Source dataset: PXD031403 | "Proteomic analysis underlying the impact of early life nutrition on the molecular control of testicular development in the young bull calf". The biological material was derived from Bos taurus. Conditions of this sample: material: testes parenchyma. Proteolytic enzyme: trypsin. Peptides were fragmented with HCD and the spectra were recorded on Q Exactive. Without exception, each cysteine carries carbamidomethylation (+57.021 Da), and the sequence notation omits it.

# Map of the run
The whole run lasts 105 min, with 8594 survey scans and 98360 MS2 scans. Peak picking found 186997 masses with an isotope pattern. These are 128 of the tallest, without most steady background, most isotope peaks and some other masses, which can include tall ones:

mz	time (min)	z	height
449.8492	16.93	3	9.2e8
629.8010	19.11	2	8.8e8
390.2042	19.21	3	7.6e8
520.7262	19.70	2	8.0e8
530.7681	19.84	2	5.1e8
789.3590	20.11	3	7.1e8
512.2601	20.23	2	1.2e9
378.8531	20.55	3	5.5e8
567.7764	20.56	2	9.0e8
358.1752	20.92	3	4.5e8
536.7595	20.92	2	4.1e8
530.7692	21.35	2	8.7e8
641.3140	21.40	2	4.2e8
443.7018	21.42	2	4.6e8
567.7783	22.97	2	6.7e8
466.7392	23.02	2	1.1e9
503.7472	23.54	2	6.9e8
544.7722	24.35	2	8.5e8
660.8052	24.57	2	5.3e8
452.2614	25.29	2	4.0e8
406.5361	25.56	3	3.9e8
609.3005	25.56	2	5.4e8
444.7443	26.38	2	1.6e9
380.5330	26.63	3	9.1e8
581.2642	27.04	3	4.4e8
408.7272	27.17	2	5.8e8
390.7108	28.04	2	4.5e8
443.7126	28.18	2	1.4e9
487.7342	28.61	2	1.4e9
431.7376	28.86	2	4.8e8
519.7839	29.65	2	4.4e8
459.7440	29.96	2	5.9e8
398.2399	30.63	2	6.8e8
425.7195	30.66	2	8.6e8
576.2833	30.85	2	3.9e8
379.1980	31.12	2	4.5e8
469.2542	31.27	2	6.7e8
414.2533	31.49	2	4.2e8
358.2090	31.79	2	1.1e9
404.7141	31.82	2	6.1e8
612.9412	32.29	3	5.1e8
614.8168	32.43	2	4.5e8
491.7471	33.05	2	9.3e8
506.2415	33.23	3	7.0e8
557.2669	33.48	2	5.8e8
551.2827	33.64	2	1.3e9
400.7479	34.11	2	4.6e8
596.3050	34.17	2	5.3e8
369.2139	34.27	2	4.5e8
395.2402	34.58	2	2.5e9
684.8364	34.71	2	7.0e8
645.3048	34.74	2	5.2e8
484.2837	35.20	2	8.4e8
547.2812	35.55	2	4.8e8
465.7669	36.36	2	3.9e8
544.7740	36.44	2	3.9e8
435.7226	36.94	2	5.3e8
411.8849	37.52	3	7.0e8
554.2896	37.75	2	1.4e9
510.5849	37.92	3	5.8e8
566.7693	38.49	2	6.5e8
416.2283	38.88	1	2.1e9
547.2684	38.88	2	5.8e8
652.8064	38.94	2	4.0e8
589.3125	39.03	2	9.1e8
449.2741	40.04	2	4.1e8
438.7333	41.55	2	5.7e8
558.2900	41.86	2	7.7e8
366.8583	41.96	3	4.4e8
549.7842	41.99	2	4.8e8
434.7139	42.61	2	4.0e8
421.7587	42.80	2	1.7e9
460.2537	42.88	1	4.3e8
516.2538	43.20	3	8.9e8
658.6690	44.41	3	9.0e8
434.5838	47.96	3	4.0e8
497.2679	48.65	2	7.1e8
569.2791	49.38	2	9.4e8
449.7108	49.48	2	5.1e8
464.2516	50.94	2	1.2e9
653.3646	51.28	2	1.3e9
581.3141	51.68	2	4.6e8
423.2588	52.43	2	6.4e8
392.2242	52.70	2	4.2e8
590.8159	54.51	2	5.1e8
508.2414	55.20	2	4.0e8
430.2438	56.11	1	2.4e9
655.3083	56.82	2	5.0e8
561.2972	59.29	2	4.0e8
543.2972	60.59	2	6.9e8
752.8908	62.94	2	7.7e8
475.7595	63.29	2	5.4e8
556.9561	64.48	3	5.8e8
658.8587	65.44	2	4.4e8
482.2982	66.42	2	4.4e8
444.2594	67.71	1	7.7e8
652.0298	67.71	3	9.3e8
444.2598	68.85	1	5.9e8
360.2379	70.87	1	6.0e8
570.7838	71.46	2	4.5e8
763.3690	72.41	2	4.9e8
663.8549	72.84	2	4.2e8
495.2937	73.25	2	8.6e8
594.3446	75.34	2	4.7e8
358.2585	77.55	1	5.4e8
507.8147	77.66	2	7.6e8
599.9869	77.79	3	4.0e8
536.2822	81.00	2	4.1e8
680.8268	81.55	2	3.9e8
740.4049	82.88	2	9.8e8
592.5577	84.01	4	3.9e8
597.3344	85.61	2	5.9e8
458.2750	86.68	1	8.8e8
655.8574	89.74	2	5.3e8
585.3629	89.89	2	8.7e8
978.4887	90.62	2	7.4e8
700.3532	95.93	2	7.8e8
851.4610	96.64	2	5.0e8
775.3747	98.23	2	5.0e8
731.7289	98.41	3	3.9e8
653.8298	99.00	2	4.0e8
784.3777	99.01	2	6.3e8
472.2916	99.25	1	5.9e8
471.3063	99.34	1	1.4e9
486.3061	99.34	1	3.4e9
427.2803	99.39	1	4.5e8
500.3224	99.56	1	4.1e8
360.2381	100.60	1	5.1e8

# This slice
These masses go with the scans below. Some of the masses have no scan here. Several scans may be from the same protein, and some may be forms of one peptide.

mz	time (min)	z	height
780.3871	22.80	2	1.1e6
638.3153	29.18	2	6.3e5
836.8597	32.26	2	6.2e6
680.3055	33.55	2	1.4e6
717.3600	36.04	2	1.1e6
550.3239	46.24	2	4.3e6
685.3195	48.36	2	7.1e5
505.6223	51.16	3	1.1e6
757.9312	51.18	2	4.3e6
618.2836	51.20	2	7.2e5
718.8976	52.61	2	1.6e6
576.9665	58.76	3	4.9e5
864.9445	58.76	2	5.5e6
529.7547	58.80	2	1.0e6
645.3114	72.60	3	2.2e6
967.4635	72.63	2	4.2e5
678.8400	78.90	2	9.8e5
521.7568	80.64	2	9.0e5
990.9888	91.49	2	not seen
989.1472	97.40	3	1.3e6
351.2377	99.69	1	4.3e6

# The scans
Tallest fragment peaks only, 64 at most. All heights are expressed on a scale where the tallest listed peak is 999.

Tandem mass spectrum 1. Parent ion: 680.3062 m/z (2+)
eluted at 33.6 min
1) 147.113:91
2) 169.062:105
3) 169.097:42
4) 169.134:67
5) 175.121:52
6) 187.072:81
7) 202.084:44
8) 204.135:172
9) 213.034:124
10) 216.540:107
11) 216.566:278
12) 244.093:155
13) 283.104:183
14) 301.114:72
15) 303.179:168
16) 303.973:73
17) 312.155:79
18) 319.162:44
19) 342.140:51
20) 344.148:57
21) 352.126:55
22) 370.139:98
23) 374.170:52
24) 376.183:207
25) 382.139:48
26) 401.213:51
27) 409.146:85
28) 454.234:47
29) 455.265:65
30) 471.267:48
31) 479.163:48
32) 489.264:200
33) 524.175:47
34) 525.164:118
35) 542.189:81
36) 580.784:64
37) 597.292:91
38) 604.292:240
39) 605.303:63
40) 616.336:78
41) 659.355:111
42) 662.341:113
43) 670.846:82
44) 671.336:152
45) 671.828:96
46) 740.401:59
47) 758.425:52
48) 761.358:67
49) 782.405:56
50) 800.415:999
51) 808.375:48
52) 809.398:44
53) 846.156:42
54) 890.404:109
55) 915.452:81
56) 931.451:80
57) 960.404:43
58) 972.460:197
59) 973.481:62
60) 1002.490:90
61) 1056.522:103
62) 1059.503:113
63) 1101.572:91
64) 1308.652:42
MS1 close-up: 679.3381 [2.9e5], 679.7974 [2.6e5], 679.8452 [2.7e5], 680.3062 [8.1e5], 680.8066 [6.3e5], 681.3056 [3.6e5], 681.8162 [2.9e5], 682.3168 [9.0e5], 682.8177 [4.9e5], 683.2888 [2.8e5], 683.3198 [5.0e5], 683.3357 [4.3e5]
Annotated peaks:
| m/z | ion |
|---|---|
| 147.11 | y1 |
| 204.14 | y2 |
| 319.16 | y3 |
| 376.18 | y4 |
| 489.26 | y5 |
| 604.29 | y6 |
| 800.42 | y8 |
| 915.45 | y9 |
| 972.46 | y10 |
| 1059.50 | y11 |
| 187.07 | b2 |
| 301.11 | b3 |
| 782.41 | y8-H2O |
| 169.06 | b2-H2O |
| 283.10 | b3-H2O |
| 370.14 | b4-H2O |
| 542.19 | b6-H2O |
| 202.08 | internal NS |
| 312.16 | internal DPV |
| 597.29 | internal PVDLGD |
Potential peptides:
1) EGNSGDPVDLGDGK: 99%

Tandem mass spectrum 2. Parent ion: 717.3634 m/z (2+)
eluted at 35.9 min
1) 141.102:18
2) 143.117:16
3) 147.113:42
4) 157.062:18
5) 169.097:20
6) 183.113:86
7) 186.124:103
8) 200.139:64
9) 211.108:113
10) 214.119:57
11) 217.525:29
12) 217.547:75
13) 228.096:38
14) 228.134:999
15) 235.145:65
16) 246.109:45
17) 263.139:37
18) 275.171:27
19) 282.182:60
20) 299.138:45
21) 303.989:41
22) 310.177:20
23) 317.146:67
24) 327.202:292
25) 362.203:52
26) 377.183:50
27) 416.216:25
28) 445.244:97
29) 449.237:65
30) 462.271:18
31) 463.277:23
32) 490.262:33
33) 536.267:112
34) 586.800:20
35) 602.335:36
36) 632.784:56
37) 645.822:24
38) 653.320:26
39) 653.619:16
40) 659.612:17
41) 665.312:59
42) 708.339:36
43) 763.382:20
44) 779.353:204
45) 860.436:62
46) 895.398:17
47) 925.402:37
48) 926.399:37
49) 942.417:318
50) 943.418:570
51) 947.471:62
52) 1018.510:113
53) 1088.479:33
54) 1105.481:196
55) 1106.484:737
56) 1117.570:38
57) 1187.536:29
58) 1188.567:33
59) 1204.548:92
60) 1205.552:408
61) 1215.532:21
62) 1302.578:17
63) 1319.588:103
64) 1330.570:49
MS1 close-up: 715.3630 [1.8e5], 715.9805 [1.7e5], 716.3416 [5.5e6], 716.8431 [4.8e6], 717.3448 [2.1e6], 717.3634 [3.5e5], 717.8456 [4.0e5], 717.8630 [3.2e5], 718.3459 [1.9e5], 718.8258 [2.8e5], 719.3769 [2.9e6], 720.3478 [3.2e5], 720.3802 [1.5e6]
Annotated peaks:
| m/z | ion |
|---|---|
| 147.11 | y1 |
| 763.38 | y7 |
| 860.44 | y8 |
| 947.47 | y9 |
| 1018.51 | y10 |
| 1117.57 | y11 |
| 246.11 | b3 |
| 317.15 | b4 |
| 416.22 | b5 |
| 157.06 | b2-H2O |
| 228.10 | b3-H2O |
| 299.14 | b4-H2O |
| 653.32 | b8-H2O |
Potential peptides:
1) SSAAVASPDATTDLK: 90%
Probably mixed in: INVYYNESSSQK (2+), giving b2 228.13, y2 275.17, b3 327.20, y3 362.20, y4 449.24, y5 536.27, y6 665.31, y7 779.35, y8 942.42, y9 1105.48, y10 1204.55

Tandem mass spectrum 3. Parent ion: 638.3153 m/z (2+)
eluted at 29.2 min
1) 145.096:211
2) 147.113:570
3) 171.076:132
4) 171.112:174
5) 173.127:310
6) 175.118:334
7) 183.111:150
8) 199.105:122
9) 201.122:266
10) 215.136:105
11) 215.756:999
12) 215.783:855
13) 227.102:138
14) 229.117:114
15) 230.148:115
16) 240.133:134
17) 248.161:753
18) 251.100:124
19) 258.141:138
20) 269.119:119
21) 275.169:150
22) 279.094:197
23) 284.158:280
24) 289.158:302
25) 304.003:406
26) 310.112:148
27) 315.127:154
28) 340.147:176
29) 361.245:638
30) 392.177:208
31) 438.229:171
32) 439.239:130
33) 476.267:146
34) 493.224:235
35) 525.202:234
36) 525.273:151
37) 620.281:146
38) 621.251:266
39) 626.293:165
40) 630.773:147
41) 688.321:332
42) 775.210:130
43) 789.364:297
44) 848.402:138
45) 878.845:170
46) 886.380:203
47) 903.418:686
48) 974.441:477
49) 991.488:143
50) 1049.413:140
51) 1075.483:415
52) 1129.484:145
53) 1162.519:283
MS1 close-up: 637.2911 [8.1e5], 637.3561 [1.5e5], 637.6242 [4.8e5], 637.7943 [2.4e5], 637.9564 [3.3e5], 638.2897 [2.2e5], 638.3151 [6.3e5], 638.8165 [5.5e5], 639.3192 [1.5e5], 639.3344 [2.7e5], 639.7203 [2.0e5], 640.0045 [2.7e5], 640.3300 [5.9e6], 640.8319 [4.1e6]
Annotated peaks:
| m/z | ion |
|---|---|
| 147.11 | y1 |
| 275.17 | y2 |
| 438.23 | y3 |
| 525.27 | y4 |
| 688.32 | y5 |
| 789.36 | y6 |
| 903.42 | y7 |
| 974.44 | y8 |
| 1075.48 | y9 |
| 1162.52 | y10 |
| 201.12 | b2 |
| 1129.48 | b10 |
| 258.14 | y2-NH3 |
| 886.38 | y7-NH3 |
| 183.11 | b2-H2O |
| 284.16 | b3-H2O |
| 173.13 | a2 |
Potential peptides:
1) LSTANTYSYQK: 99%

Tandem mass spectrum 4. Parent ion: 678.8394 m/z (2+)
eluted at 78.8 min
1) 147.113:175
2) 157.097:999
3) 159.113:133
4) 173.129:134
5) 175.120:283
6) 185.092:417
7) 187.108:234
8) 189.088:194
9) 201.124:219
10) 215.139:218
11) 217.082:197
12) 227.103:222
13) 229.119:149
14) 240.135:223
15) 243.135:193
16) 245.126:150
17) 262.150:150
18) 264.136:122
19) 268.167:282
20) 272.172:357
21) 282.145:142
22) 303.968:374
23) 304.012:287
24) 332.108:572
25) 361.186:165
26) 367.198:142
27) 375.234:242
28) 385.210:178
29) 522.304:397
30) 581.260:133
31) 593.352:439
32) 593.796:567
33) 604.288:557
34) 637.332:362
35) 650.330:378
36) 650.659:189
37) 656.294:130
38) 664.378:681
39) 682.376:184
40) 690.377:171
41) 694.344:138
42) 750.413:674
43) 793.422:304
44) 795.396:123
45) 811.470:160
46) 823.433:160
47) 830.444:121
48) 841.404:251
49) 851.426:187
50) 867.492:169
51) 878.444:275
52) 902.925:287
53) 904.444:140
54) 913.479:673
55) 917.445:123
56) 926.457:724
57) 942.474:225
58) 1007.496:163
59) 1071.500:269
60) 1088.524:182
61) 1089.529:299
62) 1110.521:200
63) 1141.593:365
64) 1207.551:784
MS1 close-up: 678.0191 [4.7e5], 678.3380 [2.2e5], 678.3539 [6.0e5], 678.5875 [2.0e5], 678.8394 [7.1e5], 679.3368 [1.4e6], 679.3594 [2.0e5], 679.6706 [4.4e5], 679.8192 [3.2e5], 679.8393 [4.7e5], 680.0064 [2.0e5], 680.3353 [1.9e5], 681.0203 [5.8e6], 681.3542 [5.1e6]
Annotated peaks:
| m/z | ion |
|---|---|
| 147.11 | y1 |
| 581.26 | y5 |
| 694.34 | y6 |
| 841.40 | y7 |
| 942.47 | y8 |
| 1071.50 | y9 |
| 187.11 | b2 |
| 268.17 | b3-H2O |
| 159.11 | a2 |
Potential peptides:
1) VSVETFLEASM[+15.9949]K: 90%
Probably mixed in: SEDLYLYLGER (2+), giving y1 175.12, b2 217.08, b3 332.11, y5 637.33, y6 750.41, y7 913.48, y9 1141.59

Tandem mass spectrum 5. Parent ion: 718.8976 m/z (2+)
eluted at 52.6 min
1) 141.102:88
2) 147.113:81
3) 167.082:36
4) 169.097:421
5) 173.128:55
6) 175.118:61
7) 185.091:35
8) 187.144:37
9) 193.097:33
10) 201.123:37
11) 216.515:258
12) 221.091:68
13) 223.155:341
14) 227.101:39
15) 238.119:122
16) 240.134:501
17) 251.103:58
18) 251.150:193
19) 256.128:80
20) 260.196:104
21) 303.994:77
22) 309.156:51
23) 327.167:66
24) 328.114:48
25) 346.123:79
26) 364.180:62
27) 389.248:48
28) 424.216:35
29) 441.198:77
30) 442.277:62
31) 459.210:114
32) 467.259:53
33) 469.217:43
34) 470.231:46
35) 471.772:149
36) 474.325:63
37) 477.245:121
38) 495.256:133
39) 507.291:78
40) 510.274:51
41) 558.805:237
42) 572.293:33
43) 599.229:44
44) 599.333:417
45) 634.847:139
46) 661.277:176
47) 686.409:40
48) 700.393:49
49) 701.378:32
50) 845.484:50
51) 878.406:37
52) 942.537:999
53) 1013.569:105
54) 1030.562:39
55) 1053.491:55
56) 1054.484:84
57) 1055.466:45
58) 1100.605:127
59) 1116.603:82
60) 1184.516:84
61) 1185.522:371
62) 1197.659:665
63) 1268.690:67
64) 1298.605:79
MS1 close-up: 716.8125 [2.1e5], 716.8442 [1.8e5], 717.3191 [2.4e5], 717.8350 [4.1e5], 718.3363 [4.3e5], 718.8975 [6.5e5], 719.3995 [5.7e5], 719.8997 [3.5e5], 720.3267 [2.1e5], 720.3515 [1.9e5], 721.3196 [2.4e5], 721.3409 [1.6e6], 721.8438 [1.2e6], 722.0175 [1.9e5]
Annotated peaks:
| m/z | ion |
|---|---|
| 175.12 | y1 |
| 389.25 | y3 |
| 845.48 | y8 |
| 942.54 | y9 |
| 471.77 | y9++ |
| 1013.57 | y10 |
| 507.29 | y10++ |
| 1100.61 | y11 |
| 1197.66 | y12 |
| 599.33 | y12++ |
| 1268.69 | y13 |
| 634.85 | y13++ |
| 169.10 | b2 |
| 240.13 | b3 |
| 424.22 | b5 |
| 495.26 | b6 |
| 477.25 | b6-H2O |
| 141.10 | a2 |
| 467.26 | a6 |
| 167.08 | internal PS-H2O |
| 185.09 | internal PS |
| 238.12 | internal APS-H2O |
| 256.13 | internal APS |
| 327.17 | internal AAPS |
Potential peptides:
1) PAAPSAPGTGQLTLR: 99%

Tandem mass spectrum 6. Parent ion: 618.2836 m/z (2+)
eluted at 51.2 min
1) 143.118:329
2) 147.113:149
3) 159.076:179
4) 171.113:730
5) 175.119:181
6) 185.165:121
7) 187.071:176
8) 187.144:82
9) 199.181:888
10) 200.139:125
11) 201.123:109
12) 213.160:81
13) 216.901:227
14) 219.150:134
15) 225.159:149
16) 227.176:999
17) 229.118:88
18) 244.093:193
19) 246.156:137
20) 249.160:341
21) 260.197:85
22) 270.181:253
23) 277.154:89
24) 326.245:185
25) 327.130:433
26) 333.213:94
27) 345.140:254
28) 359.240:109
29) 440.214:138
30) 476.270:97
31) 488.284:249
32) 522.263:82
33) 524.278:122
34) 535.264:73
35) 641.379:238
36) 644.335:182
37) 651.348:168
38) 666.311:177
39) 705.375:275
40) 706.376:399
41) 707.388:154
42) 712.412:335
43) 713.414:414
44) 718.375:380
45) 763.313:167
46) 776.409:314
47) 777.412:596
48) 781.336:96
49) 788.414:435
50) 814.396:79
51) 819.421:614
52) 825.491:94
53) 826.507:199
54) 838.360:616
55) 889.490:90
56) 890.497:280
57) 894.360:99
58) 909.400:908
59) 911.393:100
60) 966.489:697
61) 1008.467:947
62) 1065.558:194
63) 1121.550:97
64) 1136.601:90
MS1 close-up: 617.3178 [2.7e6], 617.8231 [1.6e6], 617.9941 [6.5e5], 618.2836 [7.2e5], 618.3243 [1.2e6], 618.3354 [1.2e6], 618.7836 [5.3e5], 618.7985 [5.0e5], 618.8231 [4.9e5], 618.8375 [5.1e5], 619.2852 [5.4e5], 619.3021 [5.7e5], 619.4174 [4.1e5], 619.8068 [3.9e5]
Annotated peaks:
| m/z | ion |
|---|---|
| 175.12 | y1 |
| 246.16 | y2 |
| 763.31 | y7 |
| 894.36 | y8 |
| 229.12 | b2 |
| 201.12 | a2 |
Potential peptides:
1) LDLMDEGTDAR: 90%

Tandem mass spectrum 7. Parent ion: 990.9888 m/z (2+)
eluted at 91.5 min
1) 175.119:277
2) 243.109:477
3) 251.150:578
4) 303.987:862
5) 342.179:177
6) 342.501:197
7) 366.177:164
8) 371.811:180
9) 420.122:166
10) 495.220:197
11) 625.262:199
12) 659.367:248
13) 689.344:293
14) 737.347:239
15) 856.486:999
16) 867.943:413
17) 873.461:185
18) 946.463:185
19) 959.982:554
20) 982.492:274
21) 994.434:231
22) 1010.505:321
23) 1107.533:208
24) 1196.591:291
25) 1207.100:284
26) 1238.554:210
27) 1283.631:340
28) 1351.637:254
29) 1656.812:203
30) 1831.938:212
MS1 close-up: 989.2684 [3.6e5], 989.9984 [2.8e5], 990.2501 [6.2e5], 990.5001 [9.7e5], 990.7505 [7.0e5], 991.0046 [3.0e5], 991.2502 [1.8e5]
Annotated peaks:
| m/z | ion |
|---|---|
| 175.12 | y1 |
| 659.37 | y6 |
| 873.46 | y8 |
| 1010.51 | y9 |
| 1196.59 | y10 |
| 1283.63 | y11 |
| 243.11 | b2 |
| 342.18 | b3 |
| 982.49 | parent-NH3++ |
Potential peptides:
1) NQVQEVSWHDVAGWLGR: 99%
Probably mixed in: LHDEEIQELQAQIQEQHVQIDM[+15.9949]DVSKPDLTAALR (4+), giving b2 251.15, b3 366.18, b4 495.22, b6 737.35, y8 856.49, b9 1107.53

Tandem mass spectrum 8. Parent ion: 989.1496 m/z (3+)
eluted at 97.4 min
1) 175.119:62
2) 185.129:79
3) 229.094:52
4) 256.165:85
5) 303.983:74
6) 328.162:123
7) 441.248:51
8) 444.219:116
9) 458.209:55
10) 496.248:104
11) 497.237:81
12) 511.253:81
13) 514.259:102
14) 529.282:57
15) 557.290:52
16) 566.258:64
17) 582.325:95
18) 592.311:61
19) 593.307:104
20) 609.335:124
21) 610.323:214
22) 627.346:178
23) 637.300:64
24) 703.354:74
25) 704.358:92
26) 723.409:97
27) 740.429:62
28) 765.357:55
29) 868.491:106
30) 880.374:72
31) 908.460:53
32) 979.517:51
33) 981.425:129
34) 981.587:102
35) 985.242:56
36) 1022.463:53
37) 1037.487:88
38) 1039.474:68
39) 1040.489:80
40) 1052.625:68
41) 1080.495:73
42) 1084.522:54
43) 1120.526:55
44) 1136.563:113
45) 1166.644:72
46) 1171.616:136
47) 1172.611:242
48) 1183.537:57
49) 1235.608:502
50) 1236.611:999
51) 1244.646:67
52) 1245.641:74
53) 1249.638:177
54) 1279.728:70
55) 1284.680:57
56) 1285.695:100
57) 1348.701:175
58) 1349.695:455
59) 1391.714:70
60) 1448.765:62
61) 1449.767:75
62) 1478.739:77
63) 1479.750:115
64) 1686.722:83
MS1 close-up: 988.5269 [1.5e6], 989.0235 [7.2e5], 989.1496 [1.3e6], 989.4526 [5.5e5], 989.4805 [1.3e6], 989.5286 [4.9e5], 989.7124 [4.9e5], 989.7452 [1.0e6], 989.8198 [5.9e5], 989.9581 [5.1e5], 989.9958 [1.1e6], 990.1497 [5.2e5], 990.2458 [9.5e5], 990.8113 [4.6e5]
Annotated peaks:
| m/z | ion |
|---|---|
| 175.12 | y1 |
| 566.26 | y4 |
| 637.30 | y5 |
| 765.36 | y6 |
| 880.37 | y7 |
| 981.43 | y8 |
| 1080.50 | y9 |
| 1686.72 | y15 |
| 868.49 | b7 |
| 981.59 | b8 |
| 1052.63 | b9 |
| 1166.64 | b10 |
| 1279.73 | b11 |
| 1040.49 | y19-H2O++ |
Potential peptides:
1) LRELENLIANLGTGDEM[+15.9949]VTDQAFEDR: 90%
Probably mixed in: ISVNNVLPVFDNLM[+15.9949]QQK (2+), giving b6 627.35, b7 740.43, y10 1235.61, y11 1348.70

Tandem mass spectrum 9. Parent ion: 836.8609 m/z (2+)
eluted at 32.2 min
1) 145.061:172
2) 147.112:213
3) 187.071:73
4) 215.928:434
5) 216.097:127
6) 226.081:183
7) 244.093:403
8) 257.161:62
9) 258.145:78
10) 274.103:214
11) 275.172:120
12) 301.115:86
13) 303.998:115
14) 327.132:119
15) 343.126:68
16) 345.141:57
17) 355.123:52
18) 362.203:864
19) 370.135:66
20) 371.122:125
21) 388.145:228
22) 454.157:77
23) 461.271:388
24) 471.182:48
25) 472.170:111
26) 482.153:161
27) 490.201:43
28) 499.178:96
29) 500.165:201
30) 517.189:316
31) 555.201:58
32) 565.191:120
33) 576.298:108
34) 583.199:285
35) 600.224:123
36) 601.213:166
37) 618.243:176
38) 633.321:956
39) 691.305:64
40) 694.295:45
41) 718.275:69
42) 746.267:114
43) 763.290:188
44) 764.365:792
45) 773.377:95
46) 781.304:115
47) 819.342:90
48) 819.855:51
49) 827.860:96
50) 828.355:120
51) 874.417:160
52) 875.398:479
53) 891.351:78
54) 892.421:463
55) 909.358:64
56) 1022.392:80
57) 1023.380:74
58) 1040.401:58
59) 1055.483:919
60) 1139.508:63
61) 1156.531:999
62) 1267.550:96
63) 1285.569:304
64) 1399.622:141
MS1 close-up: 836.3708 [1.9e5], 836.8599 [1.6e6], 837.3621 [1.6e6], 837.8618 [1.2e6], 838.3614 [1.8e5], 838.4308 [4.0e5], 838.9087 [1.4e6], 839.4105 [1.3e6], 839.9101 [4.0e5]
Annotated peaks:
| m/z | ion |
|---|---|
| 147.11 | y1 |
| 275.17 | y2 |
| 362.20 | y3 |
| 461.27 | y4 |
| 576.30 | y5 |
| 633.32 | y6 |
| 764.37 | y7 |
| 892.42 | y8 |
| 1055.48 | y9 |
| 1156.53 | y10 |
| 1285.57 | y11 |
| 1399.62 | y12 |
| 145.06 | b2 |
| 274.10 | b3 |
| 388.15 | b4 |
| 517.19 | b5 |
| 618.24 | b6 |
| 781.30 | b7 |
| 909.36 | b8 |
| 1040.40 | b9 |
| 257.16 | y2-H2O |
| 258.15 | y2-NH3 |
| 874.42 | y8-H2O |
| 875.40 | y8-NH3 |
| 1139.51 | y10-NH3 |
| 1267.55 | y11-H2O |
| 691.31 | y12-H2O++ |
| 370.14 | b4-H2O |
| 371.12 | b4-NH3 |
| 499.18 | b5-H2O |
| 500.17 | b5-NH3 |
| 600.22 | b6-H2O |
| 601.21 | b6-NH3 |
| 763.29 | b7-H2O |
| 891.35 | b8-H2O |
| 1022.39 | b9-H2O |
| 1023.38 | b9-NH3 |
| 827.86 | parent-H2O++ |
| 828.36 | parent-NH3++ |
| 187.07 | internal GE |
| 216.10 | internal SQ |
| 226.08 | internal EN-H2O |
| 244.09 | internal EN |
| 301.12 | internal GEN |
| 327.13 | internal NET-H2O |
| 345.14 | internal NET |
Potential peptides:
1) SGENETYQMGDVSQK: 99%

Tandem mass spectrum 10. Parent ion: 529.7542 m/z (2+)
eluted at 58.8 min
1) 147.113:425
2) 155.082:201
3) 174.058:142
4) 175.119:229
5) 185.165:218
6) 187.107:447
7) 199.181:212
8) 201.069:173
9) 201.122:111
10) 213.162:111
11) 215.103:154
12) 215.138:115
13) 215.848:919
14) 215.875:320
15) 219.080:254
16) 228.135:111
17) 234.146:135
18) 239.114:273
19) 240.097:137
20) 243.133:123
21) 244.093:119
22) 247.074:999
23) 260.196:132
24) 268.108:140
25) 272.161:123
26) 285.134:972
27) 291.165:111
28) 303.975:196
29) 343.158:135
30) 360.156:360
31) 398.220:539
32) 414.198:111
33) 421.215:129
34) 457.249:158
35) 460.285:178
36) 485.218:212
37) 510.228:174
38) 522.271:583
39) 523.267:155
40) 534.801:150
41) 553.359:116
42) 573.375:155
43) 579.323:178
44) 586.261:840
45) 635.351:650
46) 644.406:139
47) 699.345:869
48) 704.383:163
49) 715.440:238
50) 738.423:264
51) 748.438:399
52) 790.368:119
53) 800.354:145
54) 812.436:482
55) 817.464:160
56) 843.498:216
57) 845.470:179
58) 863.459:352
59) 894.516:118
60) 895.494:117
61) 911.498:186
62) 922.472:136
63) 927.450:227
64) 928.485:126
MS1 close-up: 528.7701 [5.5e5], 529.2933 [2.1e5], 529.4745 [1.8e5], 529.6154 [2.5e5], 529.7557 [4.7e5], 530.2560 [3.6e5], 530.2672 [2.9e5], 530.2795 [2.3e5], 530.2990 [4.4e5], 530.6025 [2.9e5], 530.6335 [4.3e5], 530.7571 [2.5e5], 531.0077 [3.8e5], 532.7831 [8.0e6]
Annotated peaks:
| m/z | ion |
|---|---|
| 175.12 | y1 |
| 485.22 | y3 |
| 586.26 | y4 |
| 699.35 | y5 |
| 812.44 | y6 |
| 927.45 | y7 |
| 247.07 | b2 |
| 360.16 | b3 |
| 421.22 | y3-CH4SO |
| 635.35 | y5-CH4SO |
| 748.44 | y6-CH4SO |
| 863.46 | y7-CH4SO |
| 219.08 | a2 |
Potential peptides:
1) MDILTYM[+15.9949]R: 99%
Probably mixed in: DVQAALTLAR (2+), giving b2 215.10, b3 343.16, b4 414.20, y4 460.29, y6 644.41, y7 715.44, y8 843.50

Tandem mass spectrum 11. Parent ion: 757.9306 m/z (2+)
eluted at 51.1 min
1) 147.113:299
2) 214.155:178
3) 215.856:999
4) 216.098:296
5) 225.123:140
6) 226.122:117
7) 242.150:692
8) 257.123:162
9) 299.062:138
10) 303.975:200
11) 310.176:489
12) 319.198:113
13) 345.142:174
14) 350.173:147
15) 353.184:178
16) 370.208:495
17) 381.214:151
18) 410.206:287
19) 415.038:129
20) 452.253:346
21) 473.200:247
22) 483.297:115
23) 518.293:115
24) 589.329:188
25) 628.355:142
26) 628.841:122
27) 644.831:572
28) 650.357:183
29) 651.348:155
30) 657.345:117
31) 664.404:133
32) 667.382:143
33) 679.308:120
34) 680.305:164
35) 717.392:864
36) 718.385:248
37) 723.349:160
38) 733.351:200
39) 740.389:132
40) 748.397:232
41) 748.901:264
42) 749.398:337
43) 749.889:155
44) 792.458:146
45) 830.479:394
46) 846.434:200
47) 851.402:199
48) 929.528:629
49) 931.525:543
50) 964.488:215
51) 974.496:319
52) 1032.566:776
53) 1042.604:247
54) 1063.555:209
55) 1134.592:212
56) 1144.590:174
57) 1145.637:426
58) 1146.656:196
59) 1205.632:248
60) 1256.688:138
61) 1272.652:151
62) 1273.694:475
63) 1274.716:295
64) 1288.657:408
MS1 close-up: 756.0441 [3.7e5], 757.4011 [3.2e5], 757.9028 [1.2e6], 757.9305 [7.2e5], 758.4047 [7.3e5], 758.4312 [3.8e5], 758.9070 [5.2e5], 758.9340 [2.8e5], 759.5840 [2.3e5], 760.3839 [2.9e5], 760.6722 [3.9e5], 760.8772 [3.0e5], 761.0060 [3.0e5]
Annotated peaks:
| m/z | ion |
|---|---|
| 147.11 | y1 |
| 319.20 | y3 |
| 518.29 | y5 |
| 589.33 | y6 |
| 717.39 | y8 |
| 830.48 | y9 |
| 931.53 | y10 |
| 1032.57 | y11 |
| 1145.64 | y12 |
| 1273.69 | y13 |
| 242.15 | b2 |
| 370.21 | b3 |
| 483.30 | b4 |
| 1256.69 | y13-NH3 |
| 628.36 | y13-H2O++ |
| 628.84 | y13-NH3++ |
| 225.12 | b2-NH3 |
| 353.18 | b3-NH3 |
| 667.38 | b6-H2O |
| 214.16 | a2 |
Potential peptides:
1) IQQLTTLGAAQATAK: 99%
Probably mixed in: TNEQIHQLVAAYK (2+), giving b2 216.10, y2 310.18, b3 345.14, y3 381.21, y4 452.25, b4 473.20, y6 664.40, y7 792.46, b7 851.40, b8 964.49, y9 1042.60, b9 1063.56, b10 1134.59, b11 1205.63

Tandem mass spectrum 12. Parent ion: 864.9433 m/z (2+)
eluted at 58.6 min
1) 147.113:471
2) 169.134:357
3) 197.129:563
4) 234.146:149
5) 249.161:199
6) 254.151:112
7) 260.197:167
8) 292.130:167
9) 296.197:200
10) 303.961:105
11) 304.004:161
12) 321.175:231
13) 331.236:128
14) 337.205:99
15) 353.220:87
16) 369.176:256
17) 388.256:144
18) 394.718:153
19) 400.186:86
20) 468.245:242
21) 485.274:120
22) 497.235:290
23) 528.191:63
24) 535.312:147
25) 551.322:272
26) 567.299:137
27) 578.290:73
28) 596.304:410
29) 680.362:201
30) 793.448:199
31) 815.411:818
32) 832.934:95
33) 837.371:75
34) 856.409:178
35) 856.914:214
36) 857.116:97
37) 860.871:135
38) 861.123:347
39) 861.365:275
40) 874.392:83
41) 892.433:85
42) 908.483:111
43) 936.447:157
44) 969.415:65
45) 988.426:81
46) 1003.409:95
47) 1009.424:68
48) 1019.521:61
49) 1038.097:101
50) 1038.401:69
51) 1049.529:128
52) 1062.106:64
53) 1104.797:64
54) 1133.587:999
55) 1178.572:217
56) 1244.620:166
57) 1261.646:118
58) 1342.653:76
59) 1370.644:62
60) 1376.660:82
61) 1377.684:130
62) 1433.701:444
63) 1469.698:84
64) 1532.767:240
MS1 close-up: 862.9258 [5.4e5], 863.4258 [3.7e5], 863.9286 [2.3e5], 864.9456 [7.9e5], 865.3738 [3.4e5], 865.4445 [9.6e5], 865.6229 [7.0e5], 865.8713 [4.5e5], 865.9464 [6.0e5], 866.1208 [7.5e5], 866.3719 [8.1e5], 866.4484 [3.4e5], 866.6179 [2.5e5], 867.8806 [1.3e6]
Annotated peaks:
| m/z | ion |
|---|---|
| 147.11 | y1 |
| 260.20 | y2 |
| 388.26 | y3 |
| 551.32 | y4 |
| 680.36 | y5 |
| 793.45 | y6 |
| 908.48 | y7 |
| 1133.59 | y9 |
| 567.30 | y9++ |
| 1261.65 | y10 |
| 1376.66 | y11 |
| 1433.70 | y12 |
| 1532.77 | y13 |
| 815.41 | y14++ |
| 197.13 | b2 |
| 296.20 | b3 |
| 353.22 | b4 |
| 468.25 | b5 |
| 596.30 | b6 |
| 936.45 | b9 |
| 1049.53 | b10 |
| 1178.57 | b11 |
| 1469.70 | b13 |
| 1244.62 | y10-NH3 |
| 578.29 | b6-H2O |
| 169.13 | a2 |
| 254.15 | internal PVG |
| 292.13 | internal YQ |
| 369.18 | internal PVGD |
| 400.19 | internal VGDQ |
| 497.24 | internal PVGDQ |
Potential peptides:
1) VPVGDQPQDIEYQIK: 99%

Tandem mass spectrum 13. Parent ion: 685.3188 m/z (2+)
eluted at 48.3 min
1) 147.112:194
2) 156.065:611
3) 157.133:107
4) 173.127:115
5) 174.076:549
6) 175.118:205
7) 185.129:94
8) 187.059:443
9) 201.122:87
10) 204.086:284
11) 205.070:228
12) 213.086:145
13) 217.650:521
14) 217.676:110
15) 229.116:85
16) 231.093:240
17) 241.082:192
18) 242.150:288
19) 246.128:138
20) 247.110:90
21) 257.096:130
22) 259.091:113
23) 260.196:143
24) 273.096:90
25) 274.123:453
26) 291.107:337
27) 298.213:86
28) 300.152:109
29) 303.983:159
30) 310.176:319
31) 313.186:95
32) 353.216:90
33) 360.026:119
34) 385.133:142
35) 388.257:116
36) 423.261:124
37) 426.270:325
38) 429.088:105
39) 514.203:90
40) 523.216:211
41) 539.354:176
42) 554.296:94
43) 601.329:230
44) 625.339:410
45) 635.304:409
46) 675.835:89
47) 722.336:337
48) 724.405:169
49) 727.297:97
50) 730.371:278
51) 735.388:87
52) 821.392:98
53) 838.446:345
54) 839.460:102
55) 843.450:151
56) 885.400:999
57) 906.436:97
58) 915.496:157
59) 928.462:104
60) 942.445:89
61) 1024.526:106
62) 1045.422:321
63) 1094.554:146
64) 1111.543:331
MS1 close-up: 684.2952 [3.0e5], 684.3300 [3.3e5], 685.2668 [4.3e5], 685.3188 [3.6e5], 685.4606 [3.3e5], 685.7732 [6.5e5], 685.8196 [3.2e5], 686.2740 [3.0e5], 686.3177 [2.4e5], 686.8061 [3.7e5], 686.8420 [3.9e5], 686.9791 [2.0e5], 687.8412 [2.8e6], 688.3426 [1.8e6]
Annotated peaks:
| m/z | ion |
|---|---|
| 147.11 | y1 |
| 310.18 | y2 |
| 423.26 | y3 |
| 554.30 | y4 |
| 625.34 | y5 |
| 724.41 | y6 |
| 838.45 | y7 |
| 1024.53 | y9 |
| 1111.54 | y10 |
| 259.09 | b2 |
| 241.08 | b2-H2O |
| 385.13 | b4-H2O |
| 727.30 | b7-H2O |
| 231.09 | a2 |
Potential peptides:
1) EESGENVAMIYK: 99%

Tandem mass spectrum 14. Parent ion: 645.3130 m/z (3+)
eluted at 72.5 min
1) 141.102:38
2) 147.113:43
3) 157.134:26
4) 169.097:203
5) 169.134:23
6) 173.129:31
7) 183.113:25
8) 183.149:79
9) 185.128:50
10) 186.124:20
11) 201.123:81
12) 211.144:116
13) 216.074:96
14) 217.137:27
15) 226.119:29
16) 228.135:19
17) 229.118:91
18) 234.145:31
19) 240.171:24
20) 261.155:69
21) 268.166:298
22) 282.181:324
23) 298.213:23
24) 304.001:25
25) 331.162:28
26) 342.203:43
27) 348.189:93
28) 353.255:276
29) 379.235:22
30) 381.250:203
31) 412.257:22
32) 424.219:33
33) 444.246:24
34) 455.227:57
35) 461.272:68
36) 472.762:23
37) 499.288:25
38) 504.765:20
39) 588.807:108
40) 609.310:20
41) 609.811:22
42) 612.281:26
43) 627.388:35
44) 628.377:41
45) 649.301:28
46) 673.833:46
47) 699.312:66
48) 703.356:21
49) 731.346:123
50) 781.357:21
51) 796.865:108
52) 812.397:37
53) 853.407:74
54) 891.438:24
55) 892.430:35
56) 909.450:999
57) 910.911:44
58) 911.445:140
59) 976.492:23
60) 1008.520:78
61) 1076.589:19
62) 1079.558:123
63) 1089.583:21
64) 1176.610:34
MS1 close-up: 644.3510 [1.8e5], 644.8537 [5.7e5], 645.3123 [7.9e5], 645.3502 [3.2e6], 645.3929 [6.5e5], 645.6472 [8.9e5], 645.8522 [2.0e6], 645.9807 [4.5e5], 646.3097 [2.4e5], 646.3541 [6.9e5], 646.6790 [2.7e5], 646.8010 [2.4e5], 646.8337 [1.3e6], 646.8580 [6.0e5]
Annotated peaks:
| m/z | ion |
|---|---|
| 147.11 | y1 |
| 261.16 | y2 |
| 472.76 | y8++ |
| 609.31 | y11++ |
| 673.83 | y12++ |
| 731.35 | y13++ |
| 796.87 | y14++ |
| 853.41 | y15++ |
| 229.12 | b2 |
| 342.20 | b3 |
| 201.12 | a2 |
| 609.81 | y11++ 13C |
Potential peptides:
1) LDLMDEGTDARDVLENK: 99%

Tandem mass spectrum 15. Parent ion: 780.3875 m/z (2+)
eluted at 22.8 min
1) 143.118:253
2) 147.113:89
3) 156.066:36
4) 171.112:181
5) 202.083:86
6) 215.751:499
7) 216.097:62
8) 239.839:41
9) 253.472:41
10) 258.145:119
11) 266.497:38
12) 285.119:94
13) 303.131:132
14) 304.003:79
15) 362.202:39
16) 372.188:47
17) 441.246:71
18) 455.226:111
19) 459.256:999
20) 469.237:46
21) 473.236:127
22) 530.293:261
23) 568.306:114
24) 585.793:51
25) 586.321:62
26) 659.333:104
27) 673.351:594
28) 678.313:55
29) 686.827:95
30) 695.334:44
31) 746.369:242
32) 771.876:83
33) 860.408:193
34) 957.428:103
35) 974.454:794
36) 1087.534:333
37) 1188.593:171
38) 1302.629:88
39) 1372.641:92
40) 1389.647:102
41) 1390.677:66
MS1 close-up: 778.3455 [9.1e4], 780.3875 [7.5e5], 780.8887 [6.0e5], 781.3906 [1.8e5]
Annotated peaks:
| m/z | ion |
|---|---|
| 147.11 | y1 |
| 362.20 | y3 |
| 459.26 | y4 |
| 530.29 | y5 |
| 659.33 | y6 |
| 746.37 | y7 |
| 860.41 | y8 |
| 974.45 | y9 |
| 1087.53 | y10 |
| 1188.59 | y11 |
| 1302.63 | y12 |
| 695.33 | y13++ |
| 171.11 | b2 |
| 258.15 | b3 |
| 372.19 | b4 |
| 473.24 | b5 |
| 586.32 | b6 |
| 441.25 | y4-H2O |
| 957.43 | y9-NH3 |
| 585.79 | y11-H2O++ |
| 1372.64 | y13-NH3 |
| 686.83 | y13-NH3++ |
| 455.23 | b5-H2O |
| 568.31 | b6-H2O |
| 143.12 | a2 |
| 771.88 | parent-NH3++ |
| 202.08 | internal SN |
| 216.10 | internal NT |
| 285.12 | internal SNT-H2O |
| 303.13 | internal SNT |
Potential peptides:
1) AVSNTINNSEAPSQK: 99%

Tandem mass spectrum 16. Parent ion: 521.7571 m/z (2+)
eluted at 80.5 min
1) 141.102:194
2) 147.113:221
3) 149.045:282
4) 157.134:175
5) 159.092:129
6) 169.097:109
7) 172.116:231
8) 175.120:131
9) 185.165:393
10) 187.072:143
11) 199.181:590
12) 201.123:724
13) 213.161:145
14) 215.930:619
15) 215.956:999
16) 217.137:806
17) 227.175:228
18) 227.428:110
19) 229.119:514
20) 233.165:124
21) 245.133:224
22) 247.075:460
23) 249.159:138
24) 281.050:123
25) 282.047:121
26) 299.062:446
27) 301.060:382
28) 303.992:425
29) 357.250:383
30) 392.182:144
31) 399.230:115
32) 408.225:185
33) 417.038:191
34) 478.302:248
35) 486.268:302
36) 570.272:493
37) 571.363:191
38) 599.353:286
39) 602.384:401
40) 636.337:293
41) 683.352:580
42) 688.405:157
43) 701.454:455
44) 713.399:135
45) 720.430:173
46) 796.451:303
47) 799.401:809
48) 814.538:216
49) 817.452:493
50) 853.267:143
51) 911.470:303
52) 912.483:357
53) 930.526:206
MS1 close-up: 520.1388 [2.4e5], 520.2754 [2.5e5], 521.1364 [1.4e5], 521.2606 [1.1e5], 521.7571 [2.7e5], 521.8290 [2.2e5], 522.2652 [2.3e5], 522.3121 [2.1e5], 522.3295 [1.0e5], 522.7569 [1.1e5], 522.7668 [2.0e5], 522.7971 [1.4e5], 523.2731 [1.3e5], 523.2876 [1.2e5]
Relative to scan 10, this peptide measures about 15.99 Da lighter. Shared peaks include scan 10's b2 and y1. Moved by the same mass: that scan's y4 to 570.27, y5 to 683.35, y6 to 796.45, y7 to 911.47.
Annotated peaks:
| m/z | ion |
|---|---|
| 175.12 | y1 |
| 570.27 | y4 |
| 683.35 | y5 |
| 796.45 | y6 |
| 911.47 | y7 |
| 247.08 | b2 |
Potential peptides:
1) MDILTYMR: 90%
Probably mixed in: RIESLNEEIAFLK (3+), giving y1 147.11, y4 478.30, b4 486.27, b5 599.35, b6 713.40, y6 720.43

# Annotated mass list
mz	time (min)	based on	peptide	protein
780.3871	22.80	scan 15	AVSNTINNSEAPSQK	MAP7 domain containing 3 (A0AAA9RTL1)
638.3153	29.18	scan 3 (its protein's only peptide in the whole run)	LSTANTYSYQK	JMJD8 (rests on one peptide)
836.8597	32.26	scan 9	SGENETYQMGDVSQK	SSBP1
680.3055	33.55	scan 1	EGNSGDPVDLGDGK	DBR1
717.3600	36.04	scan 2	SSAAVASPDATTDLK	ARID1B
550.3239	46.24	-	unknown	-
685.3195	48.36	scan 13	EESGENVAMIYK	FBXO7
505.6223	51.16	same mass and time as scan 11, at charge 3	IQQLTTLGAAQATAK	PFDN5
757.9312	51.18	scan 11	IQQLTTLGAAQATAK	PFDN5
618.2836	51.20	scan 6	LDLMDEGTDAR	DNM2 (or a close relative)
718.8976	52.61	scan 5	PAAPSAPGTGQLTLR	VAT1
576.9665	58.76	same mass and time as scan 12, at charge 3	VPVGDQPQDIEYQIK	DNM2
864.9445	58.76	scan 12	VPVGDQPQDIEYQIK	DNM2
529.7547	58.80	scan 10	MDILTYM[+15.9949]R	GPX3
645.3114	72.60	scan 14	LDLMDEGTDARDVLENK	DNM2 (or a close relative)
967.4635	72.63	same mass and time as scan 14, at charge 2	LDLMDEGTDARDVLENK	DNM2 (or a close relative)
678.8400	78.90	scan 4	VSVETFLEASM[+15.9949]K	MAP7 domain containing 3 (A0AAA9RTL1)
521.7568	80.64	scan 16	MDILTYMR	GPX3
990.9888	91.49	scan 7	NQVQEVSWHDVAGWLGR	PFKL
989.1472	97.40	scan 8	LRELENLIANLGTGDEM[+15.9949]VTDQAFEDR	LAMC1
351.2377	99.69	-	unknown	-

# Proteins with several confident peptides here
- Scans 4 and 15: 2 peptides of MAP7 domain containing 3 (A0AAA9RTL1). These scans cover residues 150-161 and 534-548 of its 848 residues.
- Scans 6, 12 and 14: 3 peptides of Dynamin-2 (DNM2, A6H7I5). These scans cover residues 143-157 and 207-223 of its 866 residues. 2 of the peptides could also come from a close relative.